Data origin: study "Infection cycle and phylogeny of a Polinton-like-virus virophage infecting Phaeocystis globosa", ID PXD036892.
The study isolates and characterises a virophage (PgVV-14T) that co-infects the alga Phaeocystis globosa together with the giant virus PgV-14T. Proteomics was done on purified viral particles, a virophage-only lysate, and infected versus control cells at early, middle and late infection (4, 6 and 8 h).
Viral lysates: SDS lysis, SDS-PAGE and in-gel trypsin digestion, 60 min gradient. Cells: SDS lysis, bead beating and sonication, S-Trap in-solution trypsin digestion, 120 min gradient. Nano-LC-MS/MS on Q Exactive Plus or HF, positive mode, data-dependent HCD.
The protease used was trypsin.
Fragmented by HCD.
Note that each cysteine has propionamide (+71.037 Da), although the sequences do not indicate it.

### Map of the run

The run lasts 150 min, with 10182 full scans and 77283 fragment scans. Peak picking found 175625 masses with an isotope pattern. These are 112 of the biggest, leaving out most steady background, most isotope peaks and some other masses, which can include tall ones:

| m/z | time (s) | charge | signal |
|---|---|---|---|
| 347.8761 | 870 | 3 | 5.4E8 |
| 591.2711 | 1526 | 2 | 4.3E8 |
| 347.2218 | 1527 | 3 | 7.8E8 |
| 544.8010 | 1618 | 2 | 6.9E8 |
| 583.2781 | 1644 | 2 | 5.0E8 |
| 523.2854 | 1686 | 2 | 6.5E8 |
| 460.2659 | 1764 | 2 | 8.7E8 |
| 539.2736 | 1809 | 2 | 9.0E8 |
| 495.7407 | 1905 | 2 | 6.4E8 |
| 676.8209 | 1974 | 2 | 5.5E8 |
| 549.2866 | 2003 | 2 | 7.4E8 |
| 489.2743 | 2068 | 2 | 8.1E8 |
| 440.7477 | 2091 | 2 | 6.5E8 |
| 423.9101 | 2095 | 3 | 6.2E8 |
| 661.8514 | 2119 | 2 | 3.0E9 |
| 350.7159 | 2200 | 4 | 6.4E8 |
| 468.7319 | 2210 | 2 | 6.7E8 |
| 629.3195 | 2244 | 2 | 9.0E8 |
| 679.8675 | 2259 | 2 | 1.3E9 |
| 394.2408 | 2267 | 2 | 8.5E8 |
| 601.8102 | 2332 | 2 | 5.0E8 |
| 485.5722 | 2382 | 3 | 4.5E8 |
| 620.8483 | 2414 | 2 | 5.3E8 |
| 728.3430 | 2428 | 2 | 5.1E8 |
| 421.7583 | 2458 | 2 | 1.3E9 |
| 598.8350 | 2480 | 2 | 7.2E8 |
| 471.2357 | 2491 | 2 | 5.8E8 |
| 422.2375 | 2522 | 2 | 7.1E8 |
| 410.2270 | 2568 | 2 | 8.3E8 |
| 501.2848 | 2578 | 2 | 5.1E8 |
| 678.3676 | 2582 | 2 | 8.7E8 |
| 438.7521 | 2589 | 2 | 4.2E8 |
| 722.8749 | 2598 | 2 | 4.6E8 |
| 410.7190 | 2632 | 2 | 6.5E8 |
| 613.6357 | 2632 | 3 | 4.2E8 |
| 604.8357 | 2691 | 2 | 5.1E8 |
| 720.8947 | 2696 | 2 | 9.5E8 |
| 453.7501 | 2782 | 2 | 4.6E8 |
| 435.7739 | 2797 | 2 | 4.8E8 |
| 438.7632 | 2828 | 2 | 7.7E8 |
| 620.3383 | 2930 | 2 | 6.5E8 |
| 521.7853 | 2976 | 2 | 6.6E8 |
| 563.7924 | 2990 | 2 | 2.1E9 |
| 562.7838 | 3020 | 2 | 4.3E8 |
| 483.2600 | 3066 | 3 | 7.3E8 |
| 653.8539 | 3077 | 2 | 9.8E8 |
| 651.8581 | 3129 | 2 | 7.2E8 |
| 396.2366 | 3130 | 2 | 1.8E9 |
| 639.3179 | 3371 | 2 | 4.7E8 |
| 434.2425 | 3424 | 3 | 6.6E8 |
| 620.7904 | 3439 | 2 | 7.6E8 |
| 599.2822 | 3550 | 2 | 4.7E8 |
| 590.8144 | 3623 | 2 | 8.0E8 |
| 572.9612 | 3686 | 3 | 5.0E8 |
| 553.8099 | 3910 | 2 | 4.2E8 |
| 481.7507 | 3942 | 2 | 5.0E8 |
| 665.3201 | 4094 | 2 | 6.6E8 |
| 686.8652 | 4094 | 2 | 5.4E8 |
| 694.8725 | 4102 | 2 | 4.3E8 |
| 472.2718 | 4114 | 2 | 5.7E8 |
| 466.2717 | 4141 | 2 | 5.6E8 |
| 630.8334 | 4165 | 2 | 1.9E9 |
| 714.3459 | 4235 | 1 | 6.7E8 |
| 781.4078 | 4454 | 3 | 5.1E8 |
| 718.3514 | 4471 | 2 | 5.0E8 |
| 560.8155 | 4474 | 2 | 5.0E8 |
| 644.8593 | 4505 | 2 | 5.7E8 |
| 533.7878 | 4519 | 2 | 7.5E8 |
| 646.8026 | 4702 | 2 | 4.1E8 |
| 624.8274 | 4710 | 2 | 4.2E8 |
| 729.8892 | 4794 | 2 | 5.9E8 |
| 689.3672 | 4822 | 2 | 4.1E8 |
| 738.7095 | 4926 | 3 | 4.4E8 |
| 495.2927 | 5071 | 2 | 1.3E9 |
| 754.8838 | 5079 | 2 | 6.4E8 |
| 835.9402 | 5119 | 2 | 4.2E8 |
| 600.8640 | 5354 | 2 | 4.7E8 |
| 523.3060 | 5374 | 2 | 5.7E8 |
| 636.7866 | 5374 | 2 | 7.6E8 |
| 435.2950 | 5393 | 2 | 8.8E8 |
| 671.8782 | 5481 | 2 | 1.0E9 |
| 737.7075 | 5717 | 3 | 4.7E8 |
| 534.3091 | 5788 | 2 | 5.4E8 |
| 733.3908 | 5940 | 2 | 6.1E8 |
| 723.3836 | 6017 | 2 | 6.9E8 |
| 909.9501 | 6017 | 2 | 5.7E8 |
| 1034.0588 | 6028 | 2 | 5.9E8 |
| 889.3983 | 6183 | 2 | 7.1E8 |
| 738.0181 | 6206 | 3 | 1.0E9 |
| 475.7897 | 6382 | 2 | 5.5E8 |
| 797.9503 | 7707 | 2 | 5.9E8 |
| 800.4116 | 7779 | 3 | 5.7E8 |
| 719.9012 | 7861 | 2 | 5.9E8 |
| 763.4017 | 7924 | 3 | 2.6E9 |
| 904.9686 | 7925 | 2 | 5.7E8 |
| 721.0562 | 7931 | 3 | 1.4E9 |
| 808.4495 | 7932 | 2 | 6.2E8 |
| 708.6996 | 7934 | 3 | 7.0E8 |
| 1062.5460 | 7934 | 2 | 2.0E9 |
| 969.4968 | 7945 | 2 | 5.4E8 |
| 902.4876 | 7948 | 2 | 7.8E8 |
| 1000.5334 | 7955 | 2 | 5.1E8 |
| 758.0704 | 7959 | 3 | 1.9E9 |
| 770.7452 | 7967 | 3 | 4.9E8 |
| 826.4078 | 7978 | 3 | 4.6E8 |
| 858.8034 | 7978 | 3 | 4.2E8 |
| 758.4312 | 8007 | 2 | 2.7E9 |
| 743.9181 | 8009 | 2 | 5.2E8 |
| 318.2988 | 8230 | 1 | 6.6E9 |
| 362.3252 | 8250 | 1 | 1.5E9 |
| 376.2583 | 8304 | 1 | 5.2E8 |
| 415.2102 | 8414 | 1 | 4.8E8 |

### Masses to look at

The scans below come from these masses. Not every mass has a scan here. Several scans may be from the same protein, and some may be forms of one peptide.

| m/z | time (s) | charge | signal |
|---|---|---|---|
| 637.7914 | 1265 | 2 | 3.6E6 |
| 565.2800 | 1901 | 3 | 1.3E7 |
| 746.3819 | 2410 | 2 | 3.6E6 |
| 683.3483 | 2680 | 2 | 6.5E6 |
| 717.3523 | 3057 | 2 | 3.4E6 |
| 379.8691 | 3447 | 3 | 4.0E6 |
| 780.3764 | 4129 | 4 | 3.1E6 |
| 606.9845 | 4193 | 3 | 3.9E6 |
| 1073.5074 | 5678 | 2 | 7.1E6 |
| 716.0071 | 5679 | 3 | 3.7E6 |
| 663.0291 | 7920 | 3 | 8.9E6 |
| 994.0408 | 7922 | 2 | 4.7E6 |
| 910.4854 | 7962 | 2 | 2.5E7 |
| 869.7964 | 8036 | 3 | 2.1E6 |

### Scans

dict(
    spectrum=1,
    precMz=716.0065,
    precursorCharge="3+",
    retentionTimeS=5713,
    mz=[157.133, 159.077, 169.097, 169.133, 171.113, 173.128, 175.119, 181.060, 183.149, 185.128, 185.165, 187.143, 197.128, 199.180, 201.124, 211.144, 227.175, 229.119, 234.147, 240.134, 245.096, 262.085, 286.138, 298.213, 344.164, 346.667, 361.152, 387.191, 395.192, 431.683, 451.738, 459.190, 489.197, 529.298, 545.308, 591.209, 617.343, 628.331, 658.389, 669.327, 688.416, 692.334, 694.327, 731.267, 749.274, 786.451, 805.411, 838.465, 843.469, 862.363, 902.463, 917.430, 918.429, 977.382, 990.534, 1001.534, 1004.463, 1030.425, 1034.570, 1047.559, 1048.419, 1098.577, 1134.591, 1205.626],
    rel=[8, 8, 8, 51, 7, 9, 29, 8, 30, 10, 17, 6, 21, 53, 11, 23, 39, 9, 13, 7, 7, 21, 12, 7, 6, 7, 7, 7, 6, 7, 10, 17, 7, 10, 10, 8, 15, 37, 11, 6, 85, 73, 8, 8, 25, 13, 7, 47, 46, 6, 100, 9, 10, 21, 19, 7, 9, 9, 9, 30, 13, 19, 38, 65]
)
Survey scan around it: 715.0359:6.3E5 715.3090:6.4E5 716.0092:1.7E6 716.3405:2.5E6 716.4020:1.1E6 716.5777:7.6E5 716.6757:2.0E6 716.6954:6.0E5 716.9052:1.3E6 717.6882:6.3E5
Assignments:
y2	234.147
b2	262.085
internal-GLD	286.138
internal-PM[+15.9949]V	344.164
y6++	346.667
b3	361.152
y8++	451.738
internal-PM[+15.9949]VD	459.190
b5	591.209
y6-CH4SO	628.331
internal-PLPM[+15.9949]VD	669.327
y6	692.334
b7-H2O	731.267
b7	749.274
y7	805.411
y8-CH4SO	838.465
b8	862.363
y8	902.463
b9	977.382
y9	1001.534
b10-H2O	1030.425
b10	1048.419
y10	1098.577
Peptide candidates:
1. NM[+15.9949]VDDTGLDAPVPLPM[+15.9949]VDSK (0.99)
Protein: SKP1 component dimerisation domain-containing protein (PCOR1465_LOCUS1460, A0A7S1HR93, Phaeocystis cordata)

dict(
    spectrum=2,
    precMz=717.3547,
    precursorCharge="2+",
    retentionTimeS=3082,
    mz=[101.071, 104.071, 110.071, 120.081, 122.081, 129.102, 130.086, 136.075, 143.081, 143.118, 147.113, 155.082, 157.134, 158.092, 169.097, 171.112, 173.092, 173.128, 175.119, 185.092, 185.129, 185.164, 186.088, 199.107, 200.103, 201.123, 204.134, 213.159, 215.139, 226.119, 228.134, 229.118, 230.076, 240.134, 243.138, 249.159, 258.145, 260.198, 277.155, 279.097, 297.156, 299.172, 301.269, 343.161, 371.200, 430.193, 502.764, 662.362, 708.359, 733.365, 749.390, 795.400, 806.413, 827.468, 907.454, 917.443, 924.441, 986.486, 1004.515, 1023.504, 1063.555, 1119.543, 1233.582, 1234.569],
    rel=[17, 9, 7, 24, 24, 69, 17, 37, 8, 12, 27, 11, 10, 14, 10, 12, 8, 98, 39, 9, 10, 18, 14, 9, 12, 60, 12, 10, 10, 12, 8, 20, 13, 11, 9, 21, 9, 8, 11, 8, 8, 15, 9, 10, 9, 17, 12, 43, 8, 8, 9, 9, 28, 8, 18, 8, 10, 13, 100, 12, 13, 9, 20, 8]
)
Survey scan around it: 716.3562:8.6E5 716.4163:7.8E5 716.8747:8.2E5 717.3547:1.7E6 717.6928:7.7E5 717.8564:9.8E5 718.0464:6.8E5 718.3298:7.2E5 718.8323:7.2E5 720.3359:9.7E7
Assignments:
imm Y	136.075
internal-LG-CO	143.118
y1-NH3	158.092
internal-LG	171.112
a2	173.128
y1	175.119
internal-SP	185.092
internal-PT	199.107
b2	201.123
internal-LGG	228.134
internal-GGD	230.076
b3-H2O	240.134
internal-LY-CO	249.159
b3	258.145
internal-LY	277.155
b4-H2O	297.156
internal-LGGD	343.161
b5	430.193
y9++	502.764
y5	662.362
y6	749.390
y7	806.413
y9	1004.515
y10	1119.543
y12	1233.582
Peptide candidates:
1. SLGGDPTGSPLYNR (0.99)
Protein: Peptidase S9A N-terminal domain-containing protein (PANT1444_LOCUS8018, A0A7S0EFF2, Phaeocystis antarctica)

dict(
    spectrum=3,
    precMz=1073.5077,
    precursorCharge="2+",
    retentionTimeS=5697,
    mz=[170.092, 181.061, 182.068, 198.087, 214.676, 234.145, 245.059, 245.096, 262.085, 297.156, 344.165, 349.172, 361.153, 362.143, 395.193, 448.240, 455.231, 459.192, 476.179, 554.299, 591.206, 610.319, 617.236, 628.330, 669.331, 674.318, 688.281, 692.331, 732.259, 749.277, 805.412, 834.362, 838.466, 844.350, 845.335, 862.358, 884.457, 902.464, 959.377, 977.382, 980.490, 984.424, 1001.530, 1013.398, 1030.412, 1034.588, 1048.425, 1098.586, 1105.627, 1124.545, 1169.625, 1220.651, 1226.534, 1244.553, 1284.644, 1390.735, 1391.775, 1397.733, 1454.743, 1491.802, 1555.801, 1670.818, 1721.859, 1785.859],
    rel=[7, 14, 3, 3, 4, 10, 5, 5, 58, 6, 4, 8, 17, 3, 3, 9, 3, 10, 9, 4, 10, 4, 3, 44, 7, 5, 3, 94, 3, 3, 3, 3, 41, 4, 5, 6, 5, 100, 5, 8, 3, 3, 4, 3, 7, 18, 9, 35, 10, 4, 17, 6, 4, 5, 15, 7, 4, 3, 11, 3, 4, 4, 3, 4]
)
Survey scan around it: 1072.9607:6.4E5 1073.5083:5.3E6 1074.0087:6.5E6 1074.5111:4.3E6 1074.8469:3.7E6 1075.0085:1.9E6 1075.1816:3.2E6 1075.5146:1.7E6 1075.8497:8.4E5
The same neutral mass as scan 1, at another charge and at about the same time. Recurring here: scan 1's b9, b10, y2, y6, y7, y8, y9 and y10.
Assignments:
b2-CH4SO	198.087
y2	234.145
b2-NH3	245.059
internal-PM[+15.9949]	245.096
b2	262.085
b3-CH4SO	297.156
internal-PM[+15.9949]V	344.165
y3	349.172
b3	361.153
y4	448.240
internal-PLPM[+15.9949]	455.231
internal-PM[+15.9949]VD	459.192
b4	476.179
internal-PLPM[+15.9949]V	554.299
b5	591.206
y6-CH4SO	628.330
internal-PLPM[+15.9949]VD	669.331
y6-H2O	674.318
y6	692.331
b7-NH3	732.259
b7	749.277
y7	805.412
a8	834.362
y8-CH4SO	838.466
b8-H2O	844.350
b8-NH3	845.335
b8	862.358
y8-H2O	884.457
y8	902.464
b9-H2O	959.377
b9	977.382
b10-CH4SO	984.424
y9	1001.530
b10-H2O	1030.412
y10-CH4SO	1034.588
b10	1048.425
y10	1098.586
y11-CH4SO	1105.627
y11	1169.625
y12-CH4SO	1220.651
b12-H2O	1226.534
b12	1244.553
y12	1284.644
y13	1397.733
y14	1454.743
y15-CH4SO	1491.802
y15	1555.801
y16	1670.818
y17-CH4SO	1721.859
y17	1785.859
Peptide candidates:
1. NM[+15.9949]VDDTGLDAPVPLPM[+15.9949]VDSK (0.99)
Protein: SKP1 component dimerisation domain-containing protein (PCOR1465_LOCUS1460, A0A7S1HR93, Phaeocystis cordata)

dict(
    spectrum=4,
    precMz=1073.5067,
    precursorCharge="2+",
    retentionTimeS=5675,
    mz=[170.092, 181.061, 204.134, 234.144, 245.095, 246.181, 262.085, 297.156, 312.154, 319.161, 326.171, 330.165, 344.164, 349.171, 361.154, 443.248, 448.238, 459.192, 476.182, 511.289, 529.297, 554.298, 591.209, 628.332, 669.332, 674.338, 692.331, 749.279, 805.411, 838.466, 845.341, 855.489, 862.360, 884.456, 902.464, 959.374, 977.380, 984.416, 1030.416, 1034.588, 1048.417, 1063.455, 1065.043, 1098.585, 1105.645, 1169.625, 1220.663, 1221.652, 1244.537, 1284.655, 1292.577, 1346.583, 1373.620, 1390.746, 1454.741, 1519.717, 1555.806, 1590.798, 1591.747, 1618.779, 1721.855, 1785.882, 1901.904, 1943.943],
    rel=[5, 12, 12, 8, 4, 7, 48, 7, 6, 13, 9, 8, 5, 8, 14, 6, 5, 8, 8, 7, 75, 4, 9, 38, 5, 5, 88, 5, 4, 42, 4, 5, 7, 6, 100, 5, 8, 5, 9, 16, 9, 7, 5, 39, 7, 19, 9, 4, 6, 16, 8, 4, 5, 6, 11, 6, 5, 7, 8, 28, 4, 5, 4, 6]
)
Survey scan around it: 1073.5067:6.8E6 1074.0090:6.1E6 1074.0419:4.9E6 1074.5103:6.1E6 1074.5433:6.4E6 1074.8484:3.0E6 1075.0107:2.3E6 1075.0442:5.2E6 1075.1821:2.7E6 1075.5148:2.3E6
Same neutral mass as scan 1, at another charge. The peaks in common include scan 1's b8, b9, b10, y2, y6, y7, y8 and y10.
Assignments:
y2	234.144
internal-PM[+15.9949]	245.095
b2	262.085
b3-CH4SO	297.156
internal-PM[+15.9949]V	344.164
y3	349.171
b3	361.154
y4	448.238
internal-PM[+15.9949]VD	459.192
b4	476.182
internal-PLPM[+15.9949]V	554.298
b5	591.209
y6-CH4SO	628.332
y6	692.331
b7	749.279
y7	805.411
y8-CH4SO	838.466
b8-NH3	845.341
b8	862.360
y8-H2O	884.456
y8	902.464
b9-H2O	959.374
b9	977.380
b10-H2O	1030.416
y10-CH4SO	1034.588
b10	1048.417
y10	1098.585
y11	1169.625
b12	1244.537
y12	1284.655
y14	1454.741
y15	1555.806
y17-CH4SO	1721.855
y17	1785.882
Peptide candidates:
1. NM[+15.9949]VDDTGLDAPVPLPM[+15.9949]VDSK (0.99)
Protein: SKP1 component dimerisation domain-containing protein (PCOR1465_LOCUS1460, A0A7S1HR93, Phaeocystis cordata)

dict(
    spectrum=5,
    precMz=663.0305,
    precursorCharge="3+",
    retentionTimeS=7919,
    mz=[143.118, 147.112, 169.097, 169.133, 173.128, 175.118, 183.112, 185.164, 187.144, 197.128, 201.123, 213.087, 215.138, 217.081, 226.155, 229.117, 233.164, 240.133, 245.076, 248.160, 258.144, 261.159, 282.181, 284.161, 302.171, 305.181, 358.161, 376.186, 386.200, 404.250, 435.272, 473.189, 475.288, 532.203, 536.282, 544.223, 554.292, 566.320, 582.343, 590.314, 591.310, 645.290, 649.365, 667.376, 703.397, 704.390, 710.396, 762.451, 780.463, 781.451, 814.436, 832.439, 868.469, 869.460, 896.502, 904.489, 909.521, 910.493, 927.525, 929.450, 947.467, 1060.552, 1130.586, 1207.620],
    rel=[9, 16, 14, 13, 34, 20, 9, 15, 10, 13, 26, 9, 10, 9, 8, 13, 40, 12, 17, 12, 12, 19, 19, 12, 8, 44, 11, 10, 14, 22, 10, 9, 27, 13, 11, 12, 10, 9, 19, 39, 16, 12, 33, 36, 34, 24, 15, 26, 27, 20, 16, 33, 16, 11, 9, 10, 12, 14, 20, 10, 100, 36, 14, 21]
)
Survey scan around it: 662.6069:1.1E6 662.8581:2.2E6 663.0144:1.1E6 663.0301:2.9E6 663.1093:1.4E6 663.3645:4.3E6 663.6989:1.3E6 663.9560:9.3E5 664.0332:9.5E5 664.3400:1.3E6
Assignments:
y1	147.112
internal-PA	169.097
internal-ID-CO	201.123
internal-DE-CO	217.081
internal-ID	229.117
internal-IF-CO	233.164
b2-H2O	240.133
internal-DE	245.076
y2	248.160
b2	258.144
internal-IF	261.159
internal-PAI	282.181
y3	305.181
internal-IDE	358.161
internal-FID	376.186
b3	386.200
y4	404.250
internal-DELD	473.189
y5	475.288
b5-H2O	536.282
b5	554.292
y6	590.314
b6-H2O	649.365
b6	667.376
y7	703.397
b7-H2O	762.451
b7	780.463
y8-H2O	814.436
y8	832.439
b8-H2O	909.521
b8	927.525
y9-H2O	929.450
y9	947.467
y10	1060.552
y11	1207.620
Peptide candidates:
1. EKQPAIIFIDELDAVGTK (0.99)
Protein: AAA+ ATPase domain-containing protein (PANT1444_LOCUS8050, A0A7S0HI73, Phaeocystis antarctica)

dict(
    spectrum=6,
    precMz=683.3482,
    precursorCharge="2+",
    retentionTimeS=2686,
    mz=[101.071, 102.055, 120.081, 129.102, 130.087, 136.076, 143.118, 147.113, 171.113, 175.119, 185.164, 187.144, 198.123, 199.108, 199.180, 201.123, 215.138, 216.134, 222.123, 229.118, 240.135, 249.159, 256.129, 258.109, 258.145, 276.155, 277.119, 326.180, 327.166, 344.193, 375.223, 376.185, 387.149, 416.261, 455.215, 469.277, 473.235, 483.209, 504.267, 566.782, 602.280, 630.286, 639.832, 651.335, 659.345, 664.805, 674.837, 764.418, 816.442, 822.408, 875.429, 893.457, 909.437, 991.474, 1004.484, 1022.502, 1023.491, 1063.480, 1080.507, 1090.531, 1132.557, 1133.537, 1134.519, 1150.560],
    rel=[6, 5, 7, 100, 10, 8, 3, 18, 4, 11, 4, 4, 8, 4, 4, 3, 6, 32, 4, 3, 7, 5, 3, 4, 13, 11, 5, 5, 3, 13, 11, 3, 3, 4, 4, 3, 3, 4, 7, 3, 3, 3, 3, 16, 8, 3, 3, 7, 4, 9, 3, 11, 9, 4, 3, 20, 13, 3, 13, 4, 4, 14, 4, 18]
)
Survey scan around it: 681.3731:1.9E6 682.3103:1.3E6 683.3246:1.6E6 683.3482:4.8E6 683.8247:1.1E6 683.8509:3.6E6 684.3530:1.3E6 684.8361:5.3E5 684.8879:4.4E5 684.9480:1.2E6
Assignments: none
Peptide candidates: no peptide assigned

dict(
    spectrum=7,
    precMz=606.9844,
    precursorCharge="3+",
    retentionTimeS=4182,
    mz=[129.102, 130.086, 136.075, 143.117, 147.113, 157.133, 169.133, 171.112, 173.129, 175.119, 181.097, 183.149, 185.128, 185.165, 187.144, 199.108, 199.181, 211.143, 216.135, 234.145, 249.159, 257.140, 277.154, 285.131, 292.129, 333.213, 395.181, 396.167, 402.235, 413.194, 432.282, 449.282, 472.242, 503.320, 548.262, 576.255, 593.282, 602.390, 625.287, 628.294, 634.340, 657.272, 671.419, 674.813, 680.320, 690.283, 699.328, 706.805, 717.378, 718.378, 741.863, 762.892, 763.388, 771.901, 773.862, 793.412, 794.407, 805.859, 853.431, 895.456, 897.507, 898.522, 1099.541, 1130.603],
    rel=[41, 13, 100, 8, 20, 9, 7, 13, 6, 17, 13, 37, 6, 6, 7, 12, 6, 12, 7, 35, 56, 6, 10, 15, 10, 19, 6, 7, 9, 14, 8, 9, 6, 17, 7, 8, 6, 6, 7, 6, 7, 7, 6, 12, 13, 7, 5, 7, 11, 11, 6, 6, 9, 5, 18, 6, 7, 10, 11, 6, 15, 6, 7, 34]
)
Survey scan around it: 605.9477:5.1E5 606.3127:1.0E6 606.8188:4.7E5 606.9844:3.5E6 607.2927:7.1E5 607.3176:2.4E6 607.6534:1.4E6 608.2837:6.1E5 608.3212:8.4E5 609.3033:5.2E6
Assignments: none
Peptide candidates: no peptide assigned

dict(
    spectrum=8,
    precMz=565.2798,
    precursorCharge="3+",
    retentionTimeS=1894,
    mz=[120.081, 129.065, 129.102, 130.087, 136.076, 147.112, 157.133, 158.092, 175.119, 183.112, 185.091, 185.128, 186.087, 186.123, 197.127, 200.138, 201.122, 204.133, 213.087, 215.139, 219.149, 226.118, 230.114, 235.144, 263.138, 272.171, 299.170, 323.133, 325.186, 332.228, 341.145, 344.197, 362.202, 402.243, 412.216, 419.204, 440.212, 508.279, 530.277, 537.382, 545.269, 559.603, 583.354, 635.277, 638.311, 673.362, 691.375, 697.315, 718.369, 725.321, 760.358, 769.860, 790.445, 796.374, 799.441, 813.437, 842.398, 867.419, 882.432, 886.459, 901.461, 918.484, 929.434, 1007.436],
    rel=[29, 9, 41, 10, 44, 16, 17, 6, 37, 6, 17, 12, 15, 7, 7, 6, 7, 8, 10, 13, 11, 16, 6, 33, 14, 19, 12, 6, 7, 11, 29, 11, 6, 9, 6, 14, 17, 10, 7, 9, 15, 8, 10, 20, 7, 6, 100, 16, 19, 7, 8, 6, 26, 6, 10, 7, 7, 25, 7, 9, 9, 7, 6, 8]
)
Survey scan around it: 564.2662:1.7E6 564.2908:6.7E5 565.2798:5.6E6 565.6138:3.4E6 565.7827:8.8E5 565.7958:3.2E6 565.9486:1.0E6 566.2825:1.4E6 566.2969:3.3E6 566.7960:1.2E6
Assignments:
imm F	120.081
y1-NH3	158.092
y1	175.119
y5++	344.197
y3	402.243
b3	419.204
y9++	530.277
prec-NH3+++	559.603
b5	635.277
y11++	638.311
b13++	760.358
y7-NH3	842.398
y8-NH3	929.434
b9	1007.436
Peptide candidates:
1. RFDSELSGDREVQR (0.90)
Protein: AAA+ ATPase domain-containing protein (PANT1444_LOCUS8050, A0A7S0HI73, Phaeocystis antarctica)

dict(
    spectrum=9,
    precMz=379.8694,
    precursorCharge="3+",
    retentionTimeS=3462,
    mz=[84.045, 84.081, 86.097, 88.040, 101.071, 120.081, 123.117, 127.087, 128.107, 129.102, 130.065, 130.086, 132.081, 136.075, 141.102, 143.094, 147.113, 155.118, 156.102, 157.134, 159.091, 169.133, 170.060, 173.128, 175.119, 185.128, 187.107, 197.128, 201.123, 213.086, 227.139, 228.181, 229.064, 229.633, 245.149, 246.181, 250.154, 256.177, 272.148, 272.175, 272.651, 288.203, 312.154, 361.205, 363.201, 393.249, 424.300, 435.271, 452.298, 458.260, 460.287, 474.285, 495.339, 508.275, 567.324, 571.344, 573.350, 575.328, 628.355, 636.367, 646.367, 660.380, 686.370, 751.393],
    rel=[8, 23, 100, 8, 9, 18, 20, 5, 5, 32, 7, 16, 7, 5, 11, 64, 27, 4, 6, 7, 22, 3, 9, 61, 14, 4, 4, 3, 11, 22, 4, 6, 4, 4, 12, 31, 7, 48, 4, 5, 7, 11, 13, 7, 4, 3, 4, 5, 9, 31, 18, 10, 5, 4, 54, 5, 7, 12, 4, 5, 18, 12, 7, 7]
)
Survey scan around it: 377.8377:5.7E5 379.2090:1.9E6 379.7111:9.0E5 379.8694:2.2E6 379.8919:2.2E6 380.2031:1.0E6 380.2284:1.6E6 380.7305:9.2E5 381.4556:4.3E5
Assignments:
imm K-NH3	84.081
imm D	88.040
imm F	120.081
y1-H2O	129.102
y1-NH3	130.086
y1	147.113
imm W	159.091
a2	173.128
y3++	197.128
b2	201.123
y2	246.181
y3	393.249
y4	508.275
y5	636.367
y6	751.393
Peptide candidates:
1. TVWDKDFVK (0.99)
Protein: SKP1 component dimerisation domain-containing protein (PCOR1465_LOCUS1460, A0A7S1HR93, Phaeocystis cordata)
Probable co-eluting peptide: RVPVDLPDVK, charge 3, m/z 379.89; its peaks: b2 256.177, y3 361.205, b4 452.298, y4 458.260, b5 567.324, y5 571.344, y6 686.370

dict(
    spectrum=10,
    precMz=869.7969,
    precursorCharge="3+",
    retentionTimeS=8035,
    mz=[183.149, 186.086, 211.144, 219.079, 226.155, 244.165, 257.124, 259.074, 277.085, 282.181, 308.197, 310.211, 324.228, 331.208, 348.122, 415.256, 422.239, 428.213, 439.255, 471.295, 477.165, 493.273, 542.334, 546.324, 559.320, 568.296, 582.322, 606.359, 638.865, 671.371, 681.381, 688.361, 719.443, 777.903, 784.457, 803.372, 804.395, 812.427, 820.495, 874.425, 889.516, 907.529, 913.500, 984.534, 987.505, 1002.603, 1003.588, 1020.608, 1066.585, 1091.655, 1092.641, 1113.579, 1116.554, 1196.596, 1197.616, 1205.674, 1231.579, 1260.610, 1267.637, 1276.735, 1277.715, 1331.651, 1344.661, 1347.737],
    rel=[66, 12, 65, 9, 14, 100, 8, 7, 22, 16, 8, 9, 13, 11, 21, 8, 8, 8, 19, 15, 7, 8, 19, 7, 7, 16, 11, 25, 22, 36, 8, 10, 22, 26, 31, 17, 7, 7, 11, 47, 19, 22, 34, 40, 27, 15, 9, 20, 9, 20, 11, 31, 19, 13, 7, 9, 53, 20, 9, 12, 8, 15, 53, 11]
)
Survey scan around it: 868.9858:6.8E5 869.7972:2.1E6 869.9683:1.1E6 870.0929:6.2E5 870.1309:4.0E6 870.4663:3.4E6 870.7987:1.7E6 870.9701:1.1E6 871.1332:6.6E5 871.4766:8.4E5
Assignments:
a2	183.149
internal-NA	186.086
b2	211.144
internal-AM[+15.9949]	219.079
y2-H2O	226.155
y2	244.165
internal-ANA	257.124
internal-M[+15.9949]E-H2O	259.074
internal-M[+15.9949]E	277.085
b3	308.197
internal-AM[+15.9949]E	348.122
internal-LTSI	415.256
internal-PPLN	422.239
y5	471.295
internal-M[+15.9949]EAE	477.165
internal-PPLNA	493.273
y6	542.334
b6	606.359
y7	671.371
b7	719.443
y8	784.457
b8	820.495
b9-H2O	889.516
b9	907.529
y9	913.500
y10	984.534
b10-H2O	1002.603
b10-NH3	1003.588
b10	1020.608
b11	1091.655
y11	1113.579
b12	1205.674
y12	1260.610
b13	1276.735
y13	1331.651
Peptide candidates:
1. LPPLNALTSIANAAM[+15.9949]EAEIEAGGIPK (0.98)
Protein: Uncharacterized protein (PANT1444_LOCUS17180, A0A7S0F7V9, Phaeocystis antarctica)

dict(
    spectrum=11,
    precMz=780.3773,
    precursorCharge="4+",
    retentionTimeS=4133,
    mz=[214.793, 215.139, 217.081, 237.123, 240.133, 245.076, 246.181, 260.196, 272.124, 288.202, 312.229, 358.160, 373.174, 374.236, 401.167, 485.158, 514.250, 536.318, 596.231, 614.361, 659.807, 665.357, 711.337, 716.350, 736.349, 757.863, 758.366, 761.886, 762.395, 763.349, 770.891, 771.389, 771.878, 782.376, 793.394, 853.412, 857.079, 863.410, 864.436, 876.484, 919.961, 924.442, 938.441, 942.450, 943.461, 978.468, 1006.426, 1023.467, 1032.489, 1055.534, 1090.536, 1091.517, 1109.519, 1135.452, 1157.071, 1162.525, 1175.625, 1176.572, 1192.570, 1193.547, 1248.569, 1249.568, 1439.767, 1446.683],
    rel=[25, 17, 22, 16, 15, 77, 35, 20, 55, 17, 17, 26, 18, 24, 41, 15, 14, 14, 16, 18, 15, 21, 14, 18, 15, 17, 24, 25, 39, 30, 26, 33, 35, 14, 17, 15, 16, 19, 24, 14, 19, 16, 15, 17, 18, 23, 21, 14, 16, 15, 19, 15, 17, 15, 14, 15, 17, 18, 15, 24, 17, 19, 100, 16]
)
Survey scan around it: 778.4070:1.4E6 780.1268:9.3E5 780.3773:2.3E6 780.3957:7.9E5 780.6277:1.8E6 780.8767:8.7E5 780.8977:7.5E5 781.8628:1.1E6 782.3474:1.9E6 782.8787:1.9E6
Assignments: none
Peptide candidates: none found

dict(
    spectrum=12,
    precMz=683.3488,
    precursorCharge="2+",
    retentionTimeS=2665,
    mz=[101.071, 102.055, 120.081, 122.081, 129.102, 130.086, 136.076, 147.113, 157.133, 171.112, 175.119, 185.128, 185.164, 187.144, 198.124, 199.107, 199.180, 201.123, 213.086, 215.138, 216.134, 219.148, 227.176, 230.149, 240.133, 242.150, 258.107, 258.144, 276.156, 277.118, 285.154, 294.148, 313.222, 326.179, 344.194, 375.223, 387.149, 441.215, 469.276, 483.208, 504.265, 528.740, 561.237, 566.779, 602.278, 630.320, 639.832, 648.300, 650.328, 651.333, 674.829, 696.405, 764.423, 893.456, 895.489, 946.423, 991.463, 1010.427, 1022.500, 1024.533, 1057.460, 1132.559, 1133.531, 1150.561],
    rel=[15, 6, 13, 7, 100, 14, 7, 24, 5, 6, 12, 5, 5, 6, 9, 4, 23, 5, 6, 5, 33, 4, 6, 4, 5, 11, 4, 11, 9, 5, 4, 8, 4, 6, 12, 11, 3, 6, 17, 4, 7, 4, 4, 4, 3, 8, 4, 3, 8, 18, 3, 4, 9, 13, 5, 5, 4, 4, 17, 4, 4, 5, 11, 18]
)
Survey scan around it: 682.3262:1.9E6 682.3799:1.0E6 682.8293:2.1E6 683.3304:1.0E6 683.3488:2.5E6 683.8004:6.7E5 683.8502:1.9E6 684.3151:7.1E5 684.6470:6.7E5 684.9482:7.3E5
Assignments: none
Peptide candidates: unknown

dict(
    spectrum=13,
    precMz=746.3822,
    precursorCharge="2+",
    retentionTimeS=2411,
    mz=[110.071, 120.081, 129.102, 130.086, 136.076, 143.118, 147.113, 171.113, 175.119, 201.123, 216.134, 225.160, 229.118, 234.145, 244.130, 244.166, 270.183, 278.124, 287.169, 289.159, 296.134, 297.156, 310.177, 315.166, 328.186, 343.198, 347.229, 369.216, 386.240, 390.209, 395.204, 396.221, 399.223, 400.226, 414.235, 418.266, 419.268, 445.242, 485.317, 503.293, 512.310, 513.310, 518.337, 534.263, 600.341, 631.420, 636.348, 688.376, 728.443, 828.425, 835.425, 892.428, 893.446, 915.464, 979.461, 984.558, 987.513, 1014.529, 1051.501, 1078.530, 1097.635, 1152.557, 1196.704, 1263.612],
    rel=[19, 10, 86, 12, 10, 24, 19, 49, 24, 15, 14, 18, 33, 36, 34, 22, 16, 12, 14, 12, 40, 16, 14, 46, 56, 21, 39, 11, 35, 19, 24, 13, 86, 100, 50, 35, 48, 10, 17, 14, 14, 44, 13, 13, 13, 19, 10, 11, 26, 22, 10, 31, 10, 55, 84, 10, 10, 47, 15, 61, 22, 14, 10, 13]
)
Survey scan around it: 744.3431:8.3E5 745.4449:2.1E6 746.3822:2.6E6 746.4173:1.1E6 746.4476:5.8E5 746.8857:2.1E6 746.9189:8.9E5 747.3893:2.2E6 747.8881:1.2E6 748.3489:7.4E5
Assignments: none
Peptide candidates: unknown

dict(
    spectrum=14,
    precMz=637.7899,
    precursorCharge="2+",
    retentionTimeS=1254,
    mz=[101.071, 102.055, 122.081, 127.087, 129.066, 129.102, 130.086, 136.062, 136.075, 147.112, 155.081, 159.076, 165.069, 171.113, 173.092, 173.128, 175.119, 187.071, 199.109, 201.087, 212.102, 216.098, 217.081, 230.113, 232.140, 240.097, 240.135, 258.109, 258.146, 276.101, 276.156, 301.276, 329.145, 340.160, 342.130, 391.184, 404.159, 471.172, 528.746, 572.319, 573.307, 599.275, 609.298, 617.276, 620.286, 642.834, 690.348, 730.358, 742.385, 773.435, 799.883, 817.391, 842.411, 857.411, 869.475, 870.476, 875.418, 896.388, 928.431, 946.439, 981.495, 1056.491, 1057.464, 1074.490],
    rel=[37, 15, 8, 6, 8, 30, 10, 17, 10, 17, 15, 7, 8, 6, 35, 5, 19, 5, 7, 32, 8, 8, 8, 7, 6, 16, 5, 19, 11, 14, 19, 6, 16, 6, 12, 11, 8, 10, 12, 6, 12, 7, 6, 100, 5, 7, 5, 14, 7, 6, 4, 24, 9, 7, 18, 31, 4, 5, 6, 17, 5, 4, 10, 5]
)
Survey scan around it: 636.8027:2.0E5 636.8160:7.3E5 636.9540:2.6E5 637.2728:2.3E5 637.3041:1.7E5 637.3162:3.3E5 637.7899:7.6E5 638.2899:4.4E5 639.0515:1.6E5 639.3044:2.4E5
Assignments:
imm Q	101.071
imm E	102.055
y1-H2O	129.102
y1-NH3	130.086
y1	147.112
a2	173.092
b2	201.087
internal-ES	217.081
internal-EQ-CO	230.113
internal-EQ-H2O	240.097
internal-EQ	258.109
y2-H2O	258.146
y2	276.156
b3	329.145
internal-PED	342.130
y3	391.184
internal-PEDE	471.172
y9-H2O++	528.746
y5-H2O	599.275
y5	617.276
y6	730.358
y7	817.391
y8-H2O	928.431
y8	946.439
y9-H2O	1056.491
y9-NH3	1057.464
y9	1074.490
Peptide candidates:
1. AEQESLPEDEK (0.99)
Protein: SKP1 component dimerisation domain-containing protein (PCOR1465_LOCUS1460, A0A7S1HR93, Phaeocystis cordata)

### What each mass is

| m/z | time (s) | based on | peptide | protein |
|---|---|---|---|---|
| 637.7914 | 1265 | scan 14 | AEQESLPEDEK | SKP1 component dimerisation domain-containing protein (A0A7S1HR93) |
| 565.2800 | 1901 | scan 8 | RFDSELSGDREVQR | AAA+ ATPase domain-containing protein (A0A7S0HI73) |
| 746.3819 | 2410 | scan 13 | unknown | - |
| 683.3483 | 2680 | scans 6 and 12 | unknown | - |
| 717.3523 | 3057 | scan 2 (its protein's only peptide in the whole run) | SLGGDPTGSPLYNR | Peptidase S9A N-terminal domain-containing protein (A0A7S0EFF2) (rests on one peptide) |
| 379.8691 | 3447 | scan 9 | TVWDKDFVK | SKP1 component dimerisation domain-containing protein (A0A7S1HR93) |
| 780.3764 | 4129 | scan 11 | unknown | - |
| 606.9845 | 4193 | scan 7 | unknown | - |
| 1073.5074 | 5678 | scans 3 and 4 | NM[+15.9949]VDDTGLDAPVPLPM[+15.9949]VDSK | SKP1 component dimerisation domain-containing protein (A0A7S1HR93) |
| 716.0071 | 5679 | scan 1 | NM[+15.9949]VDDTGLDAPVPLPM[+15.9949]VDSK | SKP1 component dimerisation domain-containing protein (A0A7S1HR93) |
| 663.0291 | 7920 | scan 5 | EKQPAIIFIDELDAVGTK | AAA+ ATPase domain-containing protein (A0A7S0HI73) |
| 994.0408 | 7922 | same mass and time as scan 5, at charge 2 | EKQPAIIFIDELDAVGTK | AAA+ ATPase domain-containing protein (A0A7S0HI73) |
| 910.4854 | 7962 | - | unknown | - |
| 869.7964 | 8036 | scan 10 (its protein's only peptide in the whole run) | LPPLNALTSIANAAM[+15.9949]EAEIEAGGIPK | Uncharacterized protein (A0A7S0F7V9) (rests on one peptide) |

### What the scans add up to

- Scans 1, 3, 4, 9 and 14: 3 peptides of SKP1 component dimerisation domain-containing protein (PCOR1465_LOCUS1460, A0A7S1HR93, Phaeocystis cordata). These scans cover residues 31-50 and 65-84 of its 153 residues.
- Scans 5 and 8: 2 peptides of AAA+ ATPase domain-containing protein (PANT1444_LOCUS8050, A0A7S0HI73, Phaeocystis antarctica). These scans cover residues 63-94 of its 225 residues.